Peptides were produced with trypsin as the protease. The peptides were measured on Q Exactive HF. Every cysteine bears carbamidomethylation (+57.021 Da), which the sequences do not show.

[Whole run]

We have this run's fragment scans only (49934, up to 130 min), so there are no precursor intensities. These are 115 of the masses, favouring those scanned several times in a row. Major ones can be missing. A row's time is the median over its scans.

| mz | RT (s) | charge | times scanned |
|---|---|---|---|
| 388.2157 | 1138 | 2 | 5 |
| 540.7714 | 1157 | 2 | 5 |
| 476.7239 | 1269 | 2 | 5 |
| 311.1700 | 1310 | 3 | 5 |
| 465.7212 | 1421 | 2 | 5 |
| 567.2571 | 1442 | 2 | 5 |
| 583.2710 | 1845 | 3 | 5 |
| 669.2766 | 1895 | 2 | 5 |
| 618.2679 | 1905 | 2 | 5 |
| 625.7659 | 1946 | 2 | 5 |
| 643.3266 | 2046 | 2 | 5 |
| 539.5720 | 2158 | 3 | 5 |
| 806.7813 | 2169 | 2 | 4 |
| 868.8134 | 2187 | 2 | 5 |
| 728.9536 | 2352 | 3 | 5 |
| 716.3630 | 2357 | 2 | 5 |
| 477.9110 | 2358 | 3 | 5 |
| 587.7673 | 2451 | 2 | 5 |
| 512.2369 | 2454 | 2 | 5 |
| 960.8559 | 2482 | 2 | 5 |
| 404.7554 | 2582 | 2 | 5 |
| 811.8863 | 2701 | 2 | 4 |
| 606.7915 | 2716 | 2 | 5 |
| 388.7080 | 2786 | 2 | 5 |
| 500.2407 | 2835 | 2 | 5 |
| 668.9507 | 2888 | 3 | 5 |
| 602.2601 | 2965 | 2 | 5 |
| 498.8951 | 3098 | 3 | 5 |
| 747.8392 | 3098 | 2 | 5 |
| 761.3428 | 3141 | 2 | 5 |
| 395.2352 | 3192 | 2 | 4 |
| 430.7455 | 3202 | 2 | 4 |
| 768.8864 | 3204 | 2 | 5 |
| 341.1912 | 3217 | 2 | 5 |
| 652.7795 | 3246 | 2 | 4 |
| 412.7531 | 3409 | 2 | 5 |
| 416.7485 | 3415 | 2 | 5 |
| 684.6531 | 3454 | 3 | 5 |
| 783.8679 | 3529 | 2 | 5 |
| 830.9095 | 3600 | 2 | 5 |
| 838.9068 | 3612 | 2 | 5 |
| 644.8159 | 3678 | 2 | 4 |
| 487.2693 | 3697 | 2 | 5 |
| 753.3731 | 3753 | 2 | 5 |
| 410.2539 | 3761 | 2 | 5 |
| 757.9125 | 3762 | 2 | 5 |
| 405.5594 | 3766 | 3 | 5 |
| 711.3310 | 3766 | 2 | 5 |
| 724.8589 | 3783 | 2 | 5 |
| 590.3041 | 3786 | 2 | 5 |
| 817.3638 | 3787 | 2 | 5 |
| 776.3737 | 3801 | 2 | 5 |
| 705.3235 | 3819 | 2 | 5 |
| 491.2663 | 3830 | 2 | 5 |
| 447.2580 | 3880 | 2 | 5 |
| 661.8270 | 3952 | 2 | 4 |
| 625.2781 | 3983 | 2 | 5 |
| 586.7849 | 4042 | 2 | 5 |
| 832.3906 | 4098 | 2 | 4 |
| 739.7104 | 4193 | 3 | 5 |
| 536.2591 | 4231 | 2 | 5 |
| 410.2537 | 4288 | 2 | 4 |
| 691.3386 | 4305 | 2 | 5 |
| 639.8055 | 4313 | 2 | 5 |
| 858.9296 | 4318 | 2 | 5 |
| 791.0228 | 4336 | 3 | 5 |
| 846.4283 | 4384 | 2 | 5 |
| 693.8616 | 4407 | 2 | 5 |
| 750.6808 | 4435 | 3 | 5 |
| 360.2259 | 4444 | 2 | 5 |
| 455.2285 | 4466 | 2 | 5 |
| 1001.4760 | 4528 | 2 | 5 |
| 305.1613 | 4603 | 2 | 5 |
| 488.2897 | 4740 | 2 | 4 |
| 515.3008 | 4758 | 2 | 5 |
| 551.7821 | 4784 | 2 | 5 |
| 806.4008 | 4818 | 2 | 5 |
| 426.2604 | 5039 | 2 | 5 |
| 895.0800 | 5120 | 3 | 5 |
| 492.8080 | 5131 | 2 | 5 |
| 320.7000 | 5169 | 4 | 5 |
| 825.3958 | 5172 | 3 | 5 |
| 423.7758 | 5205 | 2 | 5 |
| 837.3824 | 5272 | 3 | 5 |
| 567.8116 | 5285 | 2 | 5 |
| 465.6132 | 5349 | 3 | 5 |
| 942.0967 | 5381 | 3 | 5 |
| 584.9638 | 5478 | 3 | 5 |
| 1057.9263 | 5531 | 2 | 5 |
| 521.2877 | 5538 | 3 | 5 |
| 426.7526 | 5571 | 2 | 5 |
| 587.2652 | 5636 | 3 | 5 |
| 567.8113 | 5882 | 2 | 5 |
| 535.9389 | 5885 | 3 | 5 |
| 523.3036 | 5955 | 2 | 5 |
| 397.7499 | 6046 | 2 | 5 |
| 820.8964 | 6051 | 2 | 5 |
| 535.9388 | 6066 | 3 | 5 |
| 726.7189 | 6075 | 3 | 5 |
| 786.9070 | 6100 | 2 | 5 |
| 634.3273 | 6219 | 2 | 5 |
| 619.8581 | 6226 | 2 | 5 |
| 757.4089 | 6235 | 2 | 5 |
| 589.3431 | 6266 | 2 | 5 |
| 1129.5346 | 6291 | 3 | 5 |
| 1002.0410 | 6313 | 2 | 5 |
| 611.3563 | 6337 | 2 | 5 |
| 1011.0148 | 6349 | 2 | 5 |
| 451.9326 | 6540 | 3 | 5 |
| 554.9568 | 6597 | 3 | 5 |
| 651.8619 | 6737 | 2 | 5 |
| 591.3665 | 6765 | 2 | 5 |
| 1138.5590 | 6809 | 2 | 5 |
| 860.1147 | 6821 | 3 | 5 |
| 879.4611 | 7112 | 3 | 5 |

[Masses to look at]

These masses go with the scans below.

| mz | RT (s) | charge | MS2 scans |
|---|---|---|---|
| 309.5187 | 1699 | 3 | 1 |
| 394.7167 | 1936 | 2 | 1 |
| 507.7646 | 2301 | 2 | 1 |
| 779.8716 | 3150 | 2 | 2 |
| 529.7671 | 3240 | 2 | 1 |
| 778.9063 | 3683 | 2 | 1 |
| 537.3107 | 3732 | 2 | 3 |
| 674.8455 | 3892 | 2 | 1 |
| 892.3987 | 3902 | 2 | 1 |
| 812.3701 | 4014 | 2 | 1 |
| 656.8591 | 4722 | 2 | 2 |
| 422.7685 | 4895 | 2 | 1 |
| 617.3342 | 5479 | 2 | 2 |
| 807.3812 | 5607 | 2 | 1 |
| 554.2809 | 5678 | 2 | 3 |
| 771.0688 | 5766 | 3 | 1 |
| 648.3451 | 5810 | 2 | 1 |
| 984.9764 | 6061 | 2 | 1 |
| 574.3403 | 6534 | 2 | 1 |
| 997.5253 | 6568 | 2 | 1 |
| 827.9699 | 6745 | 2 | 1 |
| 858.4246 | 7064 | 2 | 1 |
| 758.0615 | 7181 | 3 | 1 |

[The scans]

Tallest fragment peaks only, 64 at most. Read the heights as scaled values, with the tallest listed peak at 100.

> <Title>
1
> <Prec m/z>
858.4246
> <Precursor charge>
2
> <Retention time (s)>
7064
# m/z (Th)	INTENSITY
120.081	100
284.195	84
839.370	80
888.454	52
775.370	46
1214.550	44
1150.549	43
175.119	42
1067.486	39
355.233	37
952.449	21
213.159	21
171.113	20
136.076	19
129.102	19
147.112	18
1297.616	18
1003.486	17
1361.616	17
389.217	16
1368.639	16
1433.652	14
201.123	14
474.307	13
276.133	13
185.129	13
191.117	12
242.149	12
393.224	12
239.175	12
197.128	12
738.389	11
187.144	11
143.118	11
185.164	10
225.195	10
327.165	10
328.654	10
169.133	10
Call: GLIAFFDLPM(ox)SDFAR
P(correct): 99%
Peak annotations: 120.081 is imm(F), 143.118 is a2, 171.113 is b2, 175.119 is y1, 185.129 is internal IA, 284.195 is b3, 355.233 is b4, 393.224 is y3, 775.370 is y7-CH4SO, 839.370 is y7, 888.454 is y8-CH4SO, 952.449 is y8, 1003.486 is y9-CH4SO, 1067.486 is y9, 1150.549 is y10-CH4SO, 1214.550 is y10, 1297.616 is y11-CH4SO, 1361.616 is y11

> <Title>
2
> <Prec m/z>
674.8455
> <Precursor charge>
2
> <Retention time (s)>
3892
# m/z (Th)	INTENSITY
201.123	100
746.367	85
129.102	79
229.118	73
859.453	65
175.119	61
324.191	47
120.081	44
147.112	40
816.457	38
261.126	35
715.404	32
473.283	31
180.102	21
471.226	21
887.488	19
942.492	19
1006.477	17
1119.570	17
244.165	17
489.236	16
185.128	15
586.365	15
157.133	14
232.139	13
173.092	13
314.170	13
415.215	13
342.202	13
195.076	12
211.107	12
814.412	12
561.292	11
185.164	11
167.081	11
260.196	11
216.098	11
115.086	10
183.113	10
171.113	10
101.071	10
Call: LAEM(ox)ATEIQIGR at M+1
P(correct): 90%
Peak annotations: 101.071 is imm(Q), 157.133 is a2, 175.119 is y1, 185.128 is b2, 232.139 is y2, 314.170 is b3, 415.215 is internal ATEI, 473.283 is y4, 586.365 is y5, 715.404 is y6, 816.457 is y7, 887.488 is y8

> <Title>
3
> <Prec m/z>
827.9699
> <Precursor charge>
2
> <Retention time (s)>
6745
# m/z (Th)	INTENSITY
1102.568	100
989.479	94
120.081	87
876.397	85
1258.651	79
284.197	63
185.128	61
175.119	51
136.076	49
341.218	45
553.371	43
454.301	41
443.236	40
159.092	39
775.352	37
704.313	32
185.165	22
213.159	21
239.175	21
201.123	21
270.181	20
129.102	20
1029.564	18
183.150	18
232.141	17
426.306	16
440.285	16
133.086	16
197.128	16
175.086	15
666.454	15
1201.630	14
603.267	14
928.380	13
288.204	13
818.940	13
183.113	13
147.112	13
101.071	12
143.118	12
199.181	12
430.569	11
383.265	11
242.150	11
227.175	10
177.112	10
Call: LAVLGVLLTATCPGNR
P(correct): 50%
Lower-ranked matches: LAVLGVLITATCPGNR (50%)
Peak annotations for the first candidate: 175.119 is y1, 185.128 is b2, 185.165 is internal VL-CO, 199.181 is internal LL-CO, 213.159 is internal VL, 227.175 is internal LL, 270.181 is internal VLG, 284.197 is b3, 341.218 is internal AVLG, 383.265 is internal LGVL, 426.306 is a5, 443.236 is y4, 454.301 is b5, 553.371 is b6, 603.267 is y5, 666.454 is b7, 704.313 is y6, 775.352 is y7, 876.397 is y8, 989.479 is y9, 1102.568 is y10, 1201.630 is y11, 1258.651 is y12

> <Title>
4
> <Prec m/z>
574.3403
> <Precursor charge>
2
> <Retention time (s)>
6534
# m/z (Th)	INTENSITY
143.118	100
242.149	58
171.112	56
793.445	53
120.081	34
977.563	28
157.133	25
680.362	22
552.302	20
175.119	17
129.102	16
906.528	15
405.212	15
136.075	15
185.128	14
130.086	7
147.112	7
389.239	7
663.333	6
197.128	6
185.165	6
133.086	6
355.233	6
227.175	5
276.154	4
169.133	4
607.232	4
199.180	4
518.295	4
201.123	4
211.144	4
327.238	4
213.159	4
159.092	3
Call: GIAILQYLEK
P(correct): 99%
Peak annotations: 129.102 is y1-H2O, 130.086 is y1-NH3, 136.075 is imm(Y), 143.118 is a2, 147.112 is y1, 157.133 is internal IA-CO, 171.112 is b2, 185.128 is internal IA, 199.180 is internal IL-CO, 227.175 is internal IL, 242.149 is b3, 276.154 is y2, 327.238 is a4, 355.233 is b4, 389.239 is y3, 405.212 is internal LQY, 518.295 is internal ILQY, 552.302 is y4, 663.333 is y5-NH3, 680.362 is y5, 793.445 is y6, 906.528 is y7, 977.563 is y8

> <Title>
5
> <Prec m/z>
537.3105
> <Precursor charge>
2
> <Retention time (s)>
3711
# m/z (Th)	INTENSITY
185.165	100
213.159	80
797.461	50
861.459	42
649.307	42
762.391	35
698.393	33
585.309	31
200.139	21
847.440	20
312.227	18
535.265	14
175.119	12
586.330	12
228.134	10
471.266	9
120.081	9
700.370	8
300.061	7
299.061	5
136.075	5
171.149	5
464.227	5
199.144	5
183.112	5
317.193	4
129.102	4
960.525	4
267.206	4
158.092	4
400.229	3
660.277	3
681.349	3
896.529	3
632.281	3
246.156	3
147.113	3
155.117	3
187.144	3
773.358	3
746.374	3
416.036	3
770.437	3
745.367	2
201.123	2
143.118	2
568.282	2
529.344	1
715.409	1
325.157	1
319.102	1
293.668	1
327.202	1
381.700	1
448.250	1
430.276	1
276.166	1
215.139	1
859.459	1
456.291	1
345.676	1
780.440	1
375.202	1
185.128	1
Call: LVVLNAM(ox)AAR
P(correct): 99%
Peak annotations: 158.092 is y1-NH3, 171.149 is internal VV-CO, 175.119 is y1, 185.165 is a2, 199.144 is internal VV, 200.139 is internal LN-CO, 213.159 is b2, 228.134 is internal LN, 246.156 is y2, 312.227 is b3, 317.193 is y3, 325.157 is y6++, 327.202 is internal VLN, 381.700 is y7++, 400.229 is y4-CH4SO, 464.227 is y4, 471.266 is y5-CH4SO, 535.265 is y5, 585.309 is y6-CH4SO, 632.281 is y6-NH3, 649.307 is y6, 698.393 is y7-CH4SO, 745.367 is y7-NH3, 762.391 is y7, 797.461 is y8-CH4SO, 861.459 is y8, 896.529 is y9-CH4SO, 960.525 is y9

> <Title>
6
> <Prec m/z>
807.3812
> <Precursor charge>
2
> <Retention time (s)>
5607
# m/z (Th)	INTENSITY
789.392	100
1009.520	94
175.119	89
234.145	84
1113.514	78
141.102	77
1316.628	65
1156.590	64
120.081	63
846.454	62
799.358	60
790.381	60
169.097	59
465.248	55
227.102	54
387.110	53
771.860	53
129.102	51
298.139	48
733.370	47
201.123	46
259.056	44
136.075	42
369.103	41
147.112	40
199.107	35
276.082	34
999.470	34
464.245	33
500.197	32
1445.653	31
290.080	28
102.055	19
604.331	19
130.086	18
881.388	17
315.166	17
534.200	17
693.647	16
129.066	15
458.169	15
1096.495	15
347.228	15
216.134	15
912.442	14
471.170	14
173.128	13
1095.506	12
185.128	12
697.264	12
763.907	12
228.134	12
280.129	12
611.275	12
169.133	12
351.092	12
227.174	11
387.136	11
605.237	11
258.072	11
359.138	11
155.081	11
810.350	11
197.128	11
Call: APECFYIEQELSK
P(correct): 99%
Peak annotations: 102.055 is imm(E), 120.081 is imm(F), 129.102 is y1-H2O, 130.086 is y1-NH3, 136.075 is imm(Y), 141.102 is a2, 147.112 is y1, 169.097 is b2, 173.128 is internal LS-CO, 199.107 is internal PE-CO, 201.123 is internal LS, 216.134 is y2-H2O, 227.102 is internal PE, 234.145 is y2, 280.129 is b3-H2O, 290.080 is internal EC, 298.139 is b3, 347.228 is y3, 458.169 is b4, 471.170 is internal CFY, 534.200 is internal PECF, 604.331 is y5, 605.237 is b5, 697.264 is internal PECFY, 733.370 is y6, 771.860 is y12++, 810.350 is internal PECFYI, 846.454 is y7, 881.388 is b7, 1009.520 is y8, 1156.590 is y9, 1316.628 is y10, 1445.653 is y11

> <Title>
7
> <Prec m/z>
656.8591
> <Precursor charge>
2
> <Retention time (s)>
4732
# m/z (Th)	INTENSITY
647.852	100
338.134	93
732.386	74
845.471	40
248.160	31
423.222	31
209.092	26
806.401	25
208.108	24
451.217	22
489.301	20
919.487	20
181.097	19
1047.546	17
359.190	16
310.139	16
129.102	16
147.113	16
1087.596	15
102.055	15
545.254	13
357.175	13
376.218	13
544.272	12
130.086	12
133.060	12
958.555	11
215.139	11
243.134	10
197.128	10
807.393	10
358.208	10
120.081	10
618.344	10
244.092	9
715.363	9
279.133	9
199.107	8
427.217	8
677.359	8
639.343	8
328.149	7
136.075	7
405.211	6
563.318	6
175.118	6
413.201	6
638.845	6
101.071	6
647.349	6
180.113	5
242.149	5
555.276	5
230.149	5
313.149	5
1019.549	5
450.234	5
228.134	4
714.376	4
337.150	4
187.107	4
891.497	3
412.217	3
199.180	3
Call: QPELINELQTK
P(correct): 99%
Peak annotations: 101.071 is a1, 102.055 is imm(E), 129.102 is y1-H2O, 130.086 is y1-NH3, 147.113 is y1, 208.108 is b2-H2O, 209.092 is b2-NH3, 215.139 is internal EL-CO, 228.134 is internal IN, 230.149 is y2-H2O, 242.149 is internal LQ, 243.134 is internal EL, 244.092 is internal NE, 248.160 is y2, 337.150 is b3-H2O, 338.134 is b3-NH3, 357.175 is internal INE, 358.208 is y3-H2O, 359.190 is y3-NH3, 376.218 is y3, 450.234 is b4-H2O, 451.217 is b4-NH3, 489.301 is y4, 563.318 is b5-H2O, 618.344 is y5, 647.852 is prec-H2O++, 677.359 is b6-H2O, 714.376 is y6-H2O, 715.363 is y6-NH3, 732.386 is y6, 806.401 is b7-H2O, 807.393 is b7-NH3, 845.471 is y7, 919.487 is b8-H2O, 958.555 is y8, 1047.546 is b9-H2O, 1087.596 is y9

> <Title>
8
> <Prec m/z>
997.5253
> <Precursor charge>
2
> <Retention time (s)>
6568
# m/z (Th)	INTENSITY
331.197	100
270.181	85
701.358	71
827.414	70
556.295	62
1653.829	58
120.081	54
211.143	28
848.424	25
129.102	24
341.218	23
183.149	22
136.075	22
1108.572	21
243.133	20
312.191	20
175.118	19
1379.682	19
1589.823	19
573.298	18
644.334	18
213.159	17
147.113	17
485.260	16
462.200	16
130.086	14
Call: LGVAPLTSMYLFGANQPSK
P(correct): 90%
Peak annotations: 120.081 is imm(F), 129.102 is y1-H2O, 130.086 is y1-NH3, 136.075 is imm(Y), 147.113 is y1, 183.149 is internal PL-CO, 211.143 is internal PL, 270.181 is b3, 312.191 is internal PLT, 331.197 is y3, 341.218 is b4, 573.298 is y5, 644.334 is y6, 701.358 is y7, 827.414 is y15++, 848.424 is y8, 1653.829 is y15

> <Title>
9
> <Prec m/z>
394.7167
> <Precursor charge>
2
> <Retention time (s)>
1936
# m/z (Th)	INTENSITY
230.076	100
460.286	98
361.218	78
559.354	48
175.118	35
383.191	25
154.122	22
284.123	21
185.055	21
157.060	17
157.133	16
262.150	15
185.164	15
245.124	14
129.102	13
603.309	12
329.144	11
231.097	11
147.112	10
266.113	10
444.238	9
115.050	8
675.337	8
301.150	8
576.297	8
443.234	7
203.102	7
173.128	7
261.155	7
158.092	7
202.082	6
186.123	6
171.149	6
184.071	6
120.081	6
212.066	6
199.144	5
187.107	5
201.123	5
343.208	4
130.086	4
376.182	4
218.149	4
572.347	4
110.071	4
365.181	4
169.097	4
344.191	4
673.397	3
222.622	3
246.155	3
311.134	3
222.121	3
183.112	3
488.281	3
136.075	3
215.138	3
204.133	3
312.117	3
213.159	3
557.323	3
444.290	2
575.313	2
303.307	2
Call: N(deam)NVVVSR
P(correct): 90%
Lower-ranked matches: NN(deam)VVVSR (5%)
Peak annotations for the first candidate: 158.092 is y1-NH3, 169.097 is internal VS-H2O, 171.149 is internal VV-CO, 175.118 is y1, 187.107 is internal VS, 199.144 is internal VV, 202.082 is a2, 212.066 is b2-H2O, 230.076 is b2, 245.124 is y2-NH3, 262.150 is y2, 301.150 is a3, 311.134 is b3-H2O, 312.117 is b3-NH3, 329.144 is b3, 343.208 is y3-H2O, 344.191 is y3-NH3, 361.218 is y3, 460.286 is y4, 559.354 is y5, 673.397 is y6

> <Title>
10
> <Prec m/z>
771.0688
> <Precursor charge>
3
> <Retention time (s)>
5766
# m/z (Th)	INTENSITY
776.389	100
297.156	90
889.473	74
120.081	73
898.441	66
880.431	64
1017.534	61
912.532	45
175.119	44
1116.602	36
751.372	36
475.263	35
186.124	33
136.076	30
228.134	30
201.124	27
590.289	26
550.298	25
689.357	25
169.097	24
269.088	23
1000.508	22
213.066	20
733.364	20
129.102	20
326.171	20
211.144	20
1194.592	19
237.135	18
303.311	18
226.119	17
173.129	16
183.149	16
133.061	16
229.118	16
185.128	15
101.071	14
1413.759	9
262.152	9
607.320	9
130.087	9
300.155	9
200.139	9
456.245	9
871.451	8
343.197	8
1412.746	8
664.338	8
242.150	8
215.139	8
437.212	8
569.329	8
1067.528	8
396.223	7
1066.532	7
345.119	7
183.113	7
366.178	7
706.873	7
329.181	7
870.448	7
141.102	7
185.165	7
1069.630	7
Call: HVEALGGSFPAQVQLSVDNVSR at M+1
P(correct): 99%
Peak annotations: 101.071 is imm(Q), 120.081 is imm(F), 141.102 is internal PA-CO, 169.097 is internal PA, 173.129 is internal LS-CO, 175.119 is y1, 183.113 is internal LS-H2O, 185.128 is internal AL, 200.139 is internal QV-CO, 201.124 is internal LS, 228.134 is internal QV, 229.118 is internal VE, 237.135 is b2, 242.150 is internal QL, 262.152 is y2, 297.156 is internal PAQ, 300.155 is internal VEA, 329.181 is internal QLS, 366.178 is b3, 396.223 is internal PAQV, 437.212 is b4, 475.263 is y4, 550.298 is b5, 590.289 is y5, 607.320 is b6, 664.338 is b7, 689.357 is y6, 706.873 is y13++, 733.364 is b8-H2O, 751.372 is b8, 776.389 is y7, 870.448 is a9, 871.451 is a9 isotope, 880.431 is b9-H2O, 889.473 is y8, 898.441 is b9, 1000.508 is y9-NH3, 1017.534 is y9, 1066.532 is b11, 1067.528 is b11 isotope, 1116.602 is y10, 1194.592 is b12, 1412.746 is y13, 1413.759 is y13 isotope

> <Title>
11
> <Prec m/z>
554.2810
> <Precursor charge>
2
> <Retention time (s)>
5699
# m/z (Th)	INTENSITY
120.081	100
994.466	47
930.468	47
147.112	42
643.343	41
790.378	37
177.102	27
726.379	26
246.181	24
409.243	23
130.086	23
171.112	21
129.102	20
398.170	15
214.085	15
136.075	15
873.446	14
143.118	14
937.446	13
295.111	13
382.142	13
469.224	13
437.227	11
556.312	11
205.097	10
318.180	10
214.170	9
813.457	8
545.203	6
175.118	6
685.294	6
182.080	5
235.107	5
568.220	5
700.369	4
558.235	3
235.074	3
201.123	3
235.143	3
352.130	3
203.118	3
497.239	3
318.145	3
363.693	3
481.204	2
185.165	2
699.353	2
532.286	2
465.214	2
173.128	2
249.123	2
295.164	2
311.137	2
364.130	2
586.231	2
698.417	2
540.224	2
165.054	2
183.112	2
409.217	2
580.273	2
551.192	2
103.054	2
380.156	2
Call: LGFM(ox)SFYVK
P(correct): 99%
Peak annotations: 120.081 is imm(F), 129.102 is y1-H2O, 130.086 is y1-NH3, 136.075 is imm(Y), 143.118 is a2, 147.112 is y1, 171.112 is b2, 177.102 is internal GF-CO, 205.097 is internal GF, 235.074 is internal M(ox)S, 235.107 is internal SF, 246.181 is y2, 295.111 is internal FM(ox), 311.137 is internal FY, 318.180 is b3, 352.130 is internal GFM(ox), 364.130 is internal FM(ox)S-H2O, 380.156 is internal SFY-H2O, 382.142 is internal FM(ox)S, 398.170 is internal SFY, 409.243 is y3, 437.227 is y7-CH4SO++, 465.214 is b4, 469.224 is y7++, 497.239 is internal SFYV, 545.203 is internal M(ox)SFY, 556.312 is y4, 643.343 is y5, 726.379 is y6-CH4SO, 790.378 is y6, 873.446 is y7-CH4SO, 930.468 is y8-CH4SO, 937.446 is y7, 994.466 is y8

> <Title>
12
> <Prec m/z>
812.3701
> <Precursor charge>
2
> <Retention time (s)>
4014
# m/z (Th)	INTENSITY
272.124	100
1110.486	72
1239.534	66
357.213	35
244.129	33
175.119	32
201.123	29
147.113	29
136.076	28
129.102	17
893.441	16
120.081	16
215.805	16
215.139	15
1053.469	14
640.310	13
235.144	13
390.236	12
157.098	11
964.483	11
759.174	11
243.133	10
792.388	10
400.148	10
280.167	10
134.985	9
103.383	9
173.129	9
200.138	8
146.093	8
Call: VGDIEGCTWSESGVK
P(correct): 99%
Peak annotations: 129.102 is a2, 147.113 is y1, 157.098 is b2, 215.139 is internal IE-CO, 243.133 is internal IE, 244.129 is a3, 272.124 is b3, 390.236 is y4, 792.388 is y7, 893.441 is y8, 1053.469 is y9, 1110.486 is y10, 1239.534 is y11

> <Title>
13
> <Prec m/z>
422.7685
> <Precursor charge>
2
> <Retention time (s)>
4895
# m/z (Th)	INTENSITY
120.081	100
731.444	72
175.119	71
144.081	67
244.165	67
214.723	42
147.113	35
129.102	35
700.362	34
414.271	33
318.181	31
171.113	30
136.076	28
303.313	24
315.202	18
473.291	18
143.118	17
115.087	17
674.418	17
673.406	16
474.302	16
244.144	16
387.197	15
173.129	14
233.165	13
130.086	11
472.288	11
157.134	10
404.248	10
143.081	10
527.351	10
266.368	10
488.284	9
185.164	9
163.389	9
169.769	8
Call: IGFIVAPK
P(correct): 99%
Peak annotations: 120.081 is imm(F), 129.102 is y1-H2O, 130.086 is y1-NH3, 143.118 is a2, 147.113 is y1, 171.113 is b2, 244.165 is y2, 315.202 is y3, 318.181 is b3, 414.271 is y4, 527.351 is y5, 674.418 is y6, 731.444 is y7

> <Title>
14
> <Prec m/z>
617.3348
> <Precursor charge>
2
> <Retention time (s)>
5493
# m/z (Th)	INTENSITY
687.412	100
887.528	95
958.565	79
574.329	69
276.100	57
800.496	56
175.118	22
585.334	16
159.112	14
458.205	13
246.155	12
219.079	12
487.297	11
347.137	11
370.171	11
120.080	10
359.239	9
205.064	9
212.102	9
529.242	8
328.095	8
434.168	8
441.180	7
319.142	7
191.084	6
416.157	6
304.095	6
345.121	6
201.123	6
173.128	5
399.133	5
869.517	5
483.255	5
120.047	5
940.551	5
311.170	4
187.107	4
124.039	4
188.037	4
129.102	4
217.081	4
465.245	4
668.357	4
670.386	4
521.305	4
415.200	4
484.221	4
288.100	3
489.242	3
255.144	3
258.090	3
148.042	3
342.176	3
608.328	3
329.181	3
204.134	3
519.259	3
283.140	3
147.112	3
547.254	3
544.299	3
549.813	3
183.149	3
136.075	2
Call: AGM(ox)ASILSQLAR
P(correct): 99%
Peak annotations: 173.128 is internal SI-CO, 175.118 is y1, 191.084 is internal M(ox)A-CO, 201.123 is internal SI, 205.064 is internal GM(ox), 212.102 is b3-CH4SO, 219.079 is internal M(ox)A, 246.155 is y2, 258.090 is b3-H2O, 276.100 is b3, 283.140 is b4-CH4SO, 311.170 is internal LSQ-H2O, 319.142 is a4, 329.181 is internal LSQ, 347.137 is b4, 359.239 is y3, 370.171 is b5-CH4SO, 416.157 is b5-H2O, 434.168 is b5, 483.255 is b6-CH4SO, 487.297 is y4, 519.259 is a6, 529.242 is b6-H2O, 544.299 is y10-H2O++, 547.254 is b6, 574.329 is y5, 585.334 is prec-CH4SO++, 608.328 is prec-H2O++, 670.386 is y6-NH3, 687.412 is y6, 800.496 is y7, 869.517 is y8-H2O, 887.528 is y8, 940.551 is y9-H2O, 958.565 is y9

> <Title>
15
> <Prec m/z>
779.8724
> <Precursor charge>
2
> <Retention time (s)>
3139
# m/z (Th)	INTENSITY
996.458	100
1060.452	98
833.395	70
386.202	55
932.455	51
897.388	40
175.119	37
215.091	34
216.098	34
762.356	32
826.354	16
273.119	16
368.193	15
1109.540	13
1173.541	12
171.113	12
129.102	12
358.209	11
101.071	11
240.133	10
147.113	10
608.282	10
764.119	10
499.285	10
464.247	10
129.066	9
Call: LGSQIYAM(ox)AGM(ox)QTR
P(correct): 99%
Peak annotations: 101.071 is imm(Q), 129.066 is internal AG, 171.113 is b2, 175.119 is y1, 216.098 is internal SQ, 240.133 is b3-H2O, 273.119 is internal GSQ, 358.209 is a4, 368.193 is b4-H2O, 386.202 is b4, 499.285 is b5, 608.282 is y5, 762.356 is y7-CH4SO, 826.354 is y7, 833.395 is y8-CH4SO, 897.388 is y8, 996.458 is y9-CH4SO, 1060.452 is y9, 1109.540 is y10-CH4SO, 1173.541 is y10

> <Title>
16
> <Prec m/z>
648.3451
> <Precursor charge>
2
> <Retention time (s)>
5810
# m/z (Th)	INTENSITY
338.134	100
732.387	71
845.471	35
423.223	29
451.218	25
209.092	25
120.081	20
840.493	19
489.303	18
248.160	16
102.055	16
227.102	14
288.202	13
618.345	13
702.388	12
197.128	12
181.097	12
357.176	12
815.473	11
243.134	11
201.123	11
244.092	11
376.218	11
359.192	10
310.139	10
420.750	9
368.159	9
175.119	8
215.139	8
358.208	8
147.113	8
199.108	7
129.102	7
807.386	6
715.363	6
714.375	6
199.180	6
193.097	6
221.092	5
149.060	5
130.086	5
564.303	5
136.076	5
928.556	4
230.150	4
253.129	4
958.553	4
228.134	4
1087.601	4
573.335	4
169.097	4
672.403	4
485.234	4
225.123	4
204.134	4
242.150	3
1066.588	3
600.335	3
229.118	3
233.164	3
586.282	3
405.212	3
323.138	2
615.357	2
Relative to scan 7, this peptide measures about 17.03 Da lighter. Shared peaks include that scan's y2, y3, y4, y5, y6, y7, y8 and y9.
Call: (pyro)-QPELINELQTK
P(correct): 99%
Peak annotations: 102.055 is imm(E), 129.102 is y1-H2O, 130.086 is y1-NH3, 147.113 is y1, 181.097 is a2, 199.108 is internal PE-CO, 209.092 is b2, 215.139 is internal EL-CO, 225.123 is internal EL-H2O, 227.102 is internal PE, 228.134 is internal IN, 230.150 is y2-H2O, 242.150 is internal LQ, 243.134 is internal EL, 244.092 is internal NE, 248.160 is y2, 310.139 is a3, 338.134 is b3, 357.176 is internal INE, 358.208 is y3-H2O, 359.192 is y3-NH3, 376.218 is y3, 423.223 is a4, 451.218 is b4, 485.234 is internal NELQ, 489.303 is y4, 564.303 is b5, 600.335 is y5-H2O, 618.345 is y5, 714.375 is y6-H2O, 715.363 is y6-NH3, 732.387 is y6, 807.386 is b7, 845.471 is y7, 958.553 is y8, 1087.601 is y9

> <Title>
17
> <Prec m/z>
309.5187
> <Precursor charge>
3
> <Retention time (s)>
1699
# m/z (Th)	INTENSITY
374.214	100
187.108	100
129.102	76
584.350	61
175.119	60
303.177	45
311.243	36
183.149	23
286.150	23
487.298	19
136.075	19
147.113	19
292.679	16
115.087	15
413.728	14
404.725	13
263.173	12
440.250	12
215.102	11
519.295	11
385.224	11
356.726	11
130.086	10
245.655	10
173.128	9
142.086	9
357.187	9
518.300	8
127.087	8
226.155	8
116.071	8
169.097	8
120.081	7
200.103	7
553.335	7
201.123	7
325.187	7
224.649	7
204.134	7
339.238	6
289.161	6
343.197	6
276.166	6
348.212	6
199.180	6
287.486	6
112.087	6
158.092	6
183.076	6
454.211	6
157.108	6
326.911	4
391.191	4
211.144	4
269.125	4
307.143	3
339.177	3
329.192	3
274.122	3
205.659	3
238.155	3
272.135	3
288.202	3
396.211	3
Call: DVKPIAQR
P(correct): 99%
Peak annotations: 112.087 is imm(R-NH3), 157.108 is y1-H2O, 158.092 is y1-NH3, 175.119 is y1, 183.149 is internal PI-CO, 187.108 is a2, 200.103 is internal AQ, 211.144 is internal PI, 215.102 is b2, 226.155 is internal KP, 238.155 is y6+++, 286.150 is y2-NH3, 292.679 is y5++, 303.177 is y2, 325.187 is b3-H2O, 339.238 is internal KPI, 343.197 is b3, 348.212 is y6-NH3++, 356.726 is y6++, 357.187 is y3-NH3, 374.214 is y3, 440.250 is b4, 487.298 is y4, 553.335 is b5, 584.350 is y5

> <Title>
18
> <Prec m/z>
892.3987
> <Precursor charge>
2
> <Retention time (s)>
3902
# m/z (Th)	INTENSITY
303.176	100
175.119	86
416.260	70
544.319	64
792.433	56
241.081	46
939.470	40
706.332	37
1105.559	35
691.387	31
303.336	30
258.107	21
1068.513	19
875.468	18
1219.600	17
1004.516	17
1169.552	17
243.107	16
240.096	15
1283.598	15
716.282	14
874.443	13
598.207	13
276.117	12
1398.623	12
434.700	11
Call: (ac)-SEQNNTEM(ox)TFQIQR
P(correct): 95%
Peak annotations: 175.119 is y1, 240.096 is internal EQ-H2O, 241.081 is b2-H2O, 243.107 is internal QN, 258.107 is internal EQ, 303.176 is y2, 416.260 is y3, 544.319 is y4, 598.207 is b5-NH3, 691.387 is y5, 716.282 is b6, 792.433 is y6, 875.468 is y7-CH4SO, 939.470 is y7, 1004.516 is y8-CH4SO, 1068.513 is y8, 1105.559 is y9-CH4SO, 1169.552 is y9, 1219.600 is y10-CH4SO, 1283.598 is y10

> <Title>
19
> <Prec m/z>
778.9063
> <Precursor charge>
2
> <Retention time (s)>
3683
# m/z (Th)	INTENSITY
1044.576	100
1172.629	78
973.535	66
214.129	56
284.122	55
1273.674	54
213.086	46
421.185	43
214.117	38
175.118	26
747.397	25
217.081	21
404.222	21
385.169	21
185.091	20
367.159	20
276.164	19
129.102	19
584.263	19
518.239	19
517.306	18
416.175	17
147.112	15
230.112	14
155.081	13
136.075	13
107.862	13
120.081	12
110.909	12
Call: DPATQANTQLLQSR(me)
P(correct): 70%
Peak annotations: 185.091 is a2, 213.086 is b2, 230.112 is internal TQ, 276.164 is y2, 284.122 is b3, 367.159 is b4-H2O, 385.169 is b4, 404.222 is y3, 517.306 is y4, 584.263 is b6, 973.535 is y8, 1044.576 is y9, 1172.629 is y10, 1273.674 is y11

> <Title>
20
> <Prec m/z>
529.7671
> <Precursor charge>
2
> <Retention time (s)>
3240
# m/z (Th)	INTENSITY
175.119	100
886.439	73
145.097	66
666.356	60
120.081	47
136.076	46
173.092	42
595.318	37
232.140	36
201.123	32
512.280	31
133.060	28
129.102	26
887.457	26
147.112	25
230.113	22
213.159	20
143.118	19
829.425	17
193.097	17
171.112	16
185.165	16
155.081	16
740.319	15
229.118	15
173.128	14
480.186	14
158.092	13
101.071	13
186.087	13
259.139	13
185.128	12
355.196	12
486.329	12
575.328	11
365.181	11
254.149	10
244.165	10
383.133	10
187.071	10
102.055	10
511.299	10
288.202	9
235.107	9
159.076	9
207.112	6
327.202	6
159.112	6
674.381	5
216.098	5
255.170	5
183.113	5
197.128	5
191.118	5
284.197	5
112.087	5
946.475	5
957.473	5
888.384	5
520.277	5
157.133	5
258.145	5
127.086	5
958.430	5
Call: TAGYAGSYLR
P(correct): 99%
Peak annotations: 112.087 is imm(R-NH3), 136.076 is imm(Y), 145.097 is a2, 155.081 is b2-H2O, 158.092 is y1-NH3, 173.092 is b2, 175.119 is y1, 207.112 is internal YA-CO, 216.098 is internal AGS, 230.113 is b3, 235.107 is internal YA, 288.202 is y2, 595.318 is y5, 666.356 is y6, 829.425 is y7, 886.439 is y8, 957.473 is y9

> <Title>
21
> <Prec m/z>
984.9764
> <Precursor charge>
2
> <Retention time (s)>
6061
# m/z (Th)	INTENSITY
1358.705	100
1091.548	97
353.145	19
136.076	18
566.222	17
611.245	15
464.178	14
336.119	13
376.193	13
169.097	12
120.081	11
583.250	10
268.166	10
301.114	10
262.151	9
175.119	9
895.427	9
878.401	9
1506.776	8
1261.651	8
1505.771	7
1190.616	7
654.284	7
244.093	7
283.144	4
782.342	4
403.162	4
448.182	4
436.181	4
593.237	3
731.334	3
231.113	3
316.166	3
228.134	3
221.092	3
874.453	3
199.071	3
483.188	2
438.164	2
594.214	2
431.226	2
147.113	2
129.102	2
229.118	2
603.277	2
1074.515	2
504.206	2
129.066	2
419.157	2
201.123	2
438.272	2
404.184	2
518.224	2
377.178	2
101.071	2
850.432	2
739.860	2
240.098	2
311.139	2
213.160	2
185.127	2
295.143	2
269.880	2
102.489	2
Call: YGDQFPAVPVLQYDNSR
P(correct): 99%
Peak annotations: 101.071 is imm(Q), 120.081 is imm(F), 136.076 is imm(Y), 169.097 is internal PA, 175.119 is y1, 213.160 is internal VL, 221.092 is b2, 244.093 is internal DQ, 262.151 is y2, 268.166 is internal PAV, 301.114 is internal GDQ, 316.166 is internal FPA, 336.119 is b3, 376.193 is y3, 436.181 is a4, 438.272 is internal PVLQ, 448.182 is internal GDQF, 464.178 is b4, 583.250 is a5, 593.237 is b5-H2O, 594.214 is b5-NH3, 611.245 is b5, 654.284 is y5, 782.342 is y6, 878.401 is b8, 895.427 is y7, 1074.515 is b10, 1091.548 is y9, 1190.616 is y10, 1261.651 is y11, 1358.705 is y12, 1505.771 is y13, 1506.776 is y13 isotope

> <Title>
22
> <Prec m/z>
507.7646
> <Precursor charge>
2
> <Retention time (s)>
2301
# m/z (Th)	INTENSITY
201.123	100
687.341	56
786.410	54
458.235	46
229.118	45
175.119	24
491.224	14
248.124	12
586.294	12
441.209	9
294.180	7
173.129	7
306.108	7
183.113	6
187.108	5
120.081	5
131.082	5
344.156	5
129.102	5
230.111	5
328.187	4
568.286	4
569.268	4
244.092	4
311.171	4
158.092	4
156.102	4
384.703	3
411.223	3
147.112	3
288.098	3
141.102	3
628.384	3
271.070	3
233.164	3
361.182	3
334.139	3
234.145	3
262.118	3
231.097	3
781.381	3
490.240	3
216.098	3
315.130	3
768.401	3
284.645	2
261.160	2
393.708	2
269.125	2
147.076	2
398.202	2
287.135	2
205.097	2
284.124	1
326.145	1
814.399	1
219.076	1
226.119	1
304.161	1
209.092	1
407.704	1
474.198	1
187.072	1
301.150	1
Call: DIVTQPGER
P(correct): 99%
Peak annotations: 158.092 is y1-NH3, 175.119 is y1, 187.072 is internal GE, 201.123 is a2, 226.119 is internal QP, 229.118 is b2, 230.111 is internal TQ, 284.124 is internal PGE, 284.645 is y5-H2O++, 287.135 is y2-NH3, 304.161 is y2, 328.187 is b3, 344.156 is y3-NH3, 361.182 is y3, 384.703 is y7-H2O++, 393.708 is y7++, 411.223 is b4-H2O, 441.209 is y4-NH3, 458.235 is y4, 568.286 is y5-H2O, 569.268 is y5-NH3, 586.294 is y5, 687.341 is y6, 768.401 is y7-H2O, 786.410 is y7

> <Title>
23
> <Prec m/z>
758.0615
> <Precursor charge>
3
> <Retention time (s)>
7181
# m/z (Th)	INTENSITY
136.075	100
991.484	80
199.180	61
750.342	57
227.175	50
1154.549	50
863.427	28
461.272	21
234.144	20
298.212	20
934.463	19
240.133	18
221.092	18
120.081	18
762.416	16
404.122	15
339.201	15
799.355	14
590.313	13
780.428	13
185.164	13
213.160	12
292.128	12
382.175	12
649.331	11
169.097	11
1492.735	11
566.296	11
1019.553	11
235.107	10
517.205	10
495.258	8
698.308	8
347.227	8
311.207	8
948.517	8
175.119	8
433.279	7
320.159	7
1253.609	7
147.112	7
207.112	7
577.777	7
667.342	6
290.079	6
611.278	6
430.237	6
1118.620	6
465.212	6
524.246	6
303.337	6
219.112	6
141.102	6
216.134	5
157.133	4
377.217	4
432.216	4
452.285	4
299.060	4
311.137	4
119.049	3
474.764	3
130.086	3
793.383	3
Call: LIAYFATPAAVYGAICENLSK
P(correct): 99%
Peak annotations: 120.081 is imm(F), 130.086 is y1-NH3, 136.075 is imm(Y), 141.102 is internal PA-CO, 147.112 is y1, 169.097 is internal PA, 199.180 is a2, 207.112 is internal AY-CO, 216.134 is y2-H2O, 219.112 is internal FA, 221.092 is internal YG, 227.175 is b2, 234.144 is y2, 235.107 is internal AY, 240.133 is internal PAA, 290.079 is internal CE, 292.128 is internal YGA, 298.212 is b3, 311.137 is internal YF, 320.159 is internal FAT, 339.201 is internal PAAV, 347.227 is y3, 382.175 is internal AYF, 404.122 is internal CEN, 432.216 is y7++, 433.279 is a4, 461.272 is b4, 495.258 is internal IAYF, 517.205 is internal ICEN, 577.777 is y10++, 590.313 is y5, 750.342 is y6, 762.416 is b7-H2O, 780.428 is b7, 863.427 is y7, 934.463 is y8, 948.517 is b9, 991.484 is y9, 1019.553 is b10, 1118.620 is b11, 1154.549 is y10, 1253.609 is y11, 1492.735 is y14

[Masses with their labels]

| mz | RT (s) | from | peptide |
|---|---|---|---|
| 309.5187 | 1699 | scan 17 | DVKPIAQR |
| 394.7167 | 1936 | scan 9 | N(deam)NVVVSR (site uncertain) |
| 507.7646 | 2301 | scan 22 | DIVTQPGER |
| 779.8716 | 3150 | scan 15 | LGSQIYAM(ox)AGM(ox)QTR |
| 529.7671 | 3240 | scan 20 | TAGYAGSYLR |
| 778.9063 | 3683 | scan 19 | DPATQANTQLLQSR(me) (uncertain) |
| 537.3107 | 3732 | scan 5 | LVVLNAM(ox)AAR |
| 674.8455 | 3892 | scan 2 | LAEM(ox)ATEIQIGR at M+1 |
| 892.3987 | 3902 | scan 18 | (ac)-SEQNNTEM(ox)TFQIQR |
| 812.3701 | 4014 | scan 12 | VGDIEGCTWSESGVK |
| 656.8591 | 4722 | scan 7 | QPELINELQTK |
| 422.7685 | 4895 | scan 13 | IGFIVAPK |
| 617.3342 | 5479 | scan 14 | AGM(ox)ASILSQLAR |
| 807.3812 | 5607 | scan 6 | APECFYIEQELSK |
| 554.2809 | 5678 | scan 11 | LGFM(ox)SFYVK |
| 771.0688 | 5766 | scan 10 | HVEALGGSFPAQVQLSVDNVSR at M+1 |
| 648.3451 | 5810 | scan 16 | (pyro)-QPELINELQTK |
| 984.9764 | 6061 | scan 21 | YGDQFPAVPVLQYDNSR |
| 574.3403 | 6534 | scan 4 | GIAILQYLEK |
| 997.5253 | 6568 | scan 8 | LGVAPLTSMYLFGANQPSK |
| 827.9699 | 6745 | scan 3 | LAVLGVLLTATCPGNR (I or L uncertain) |
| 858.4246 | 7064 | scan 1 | GLIAFFDLPM(ox)SDFAR |
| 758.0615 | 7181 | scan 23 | LIAYFATPAAVYGAICENLSK |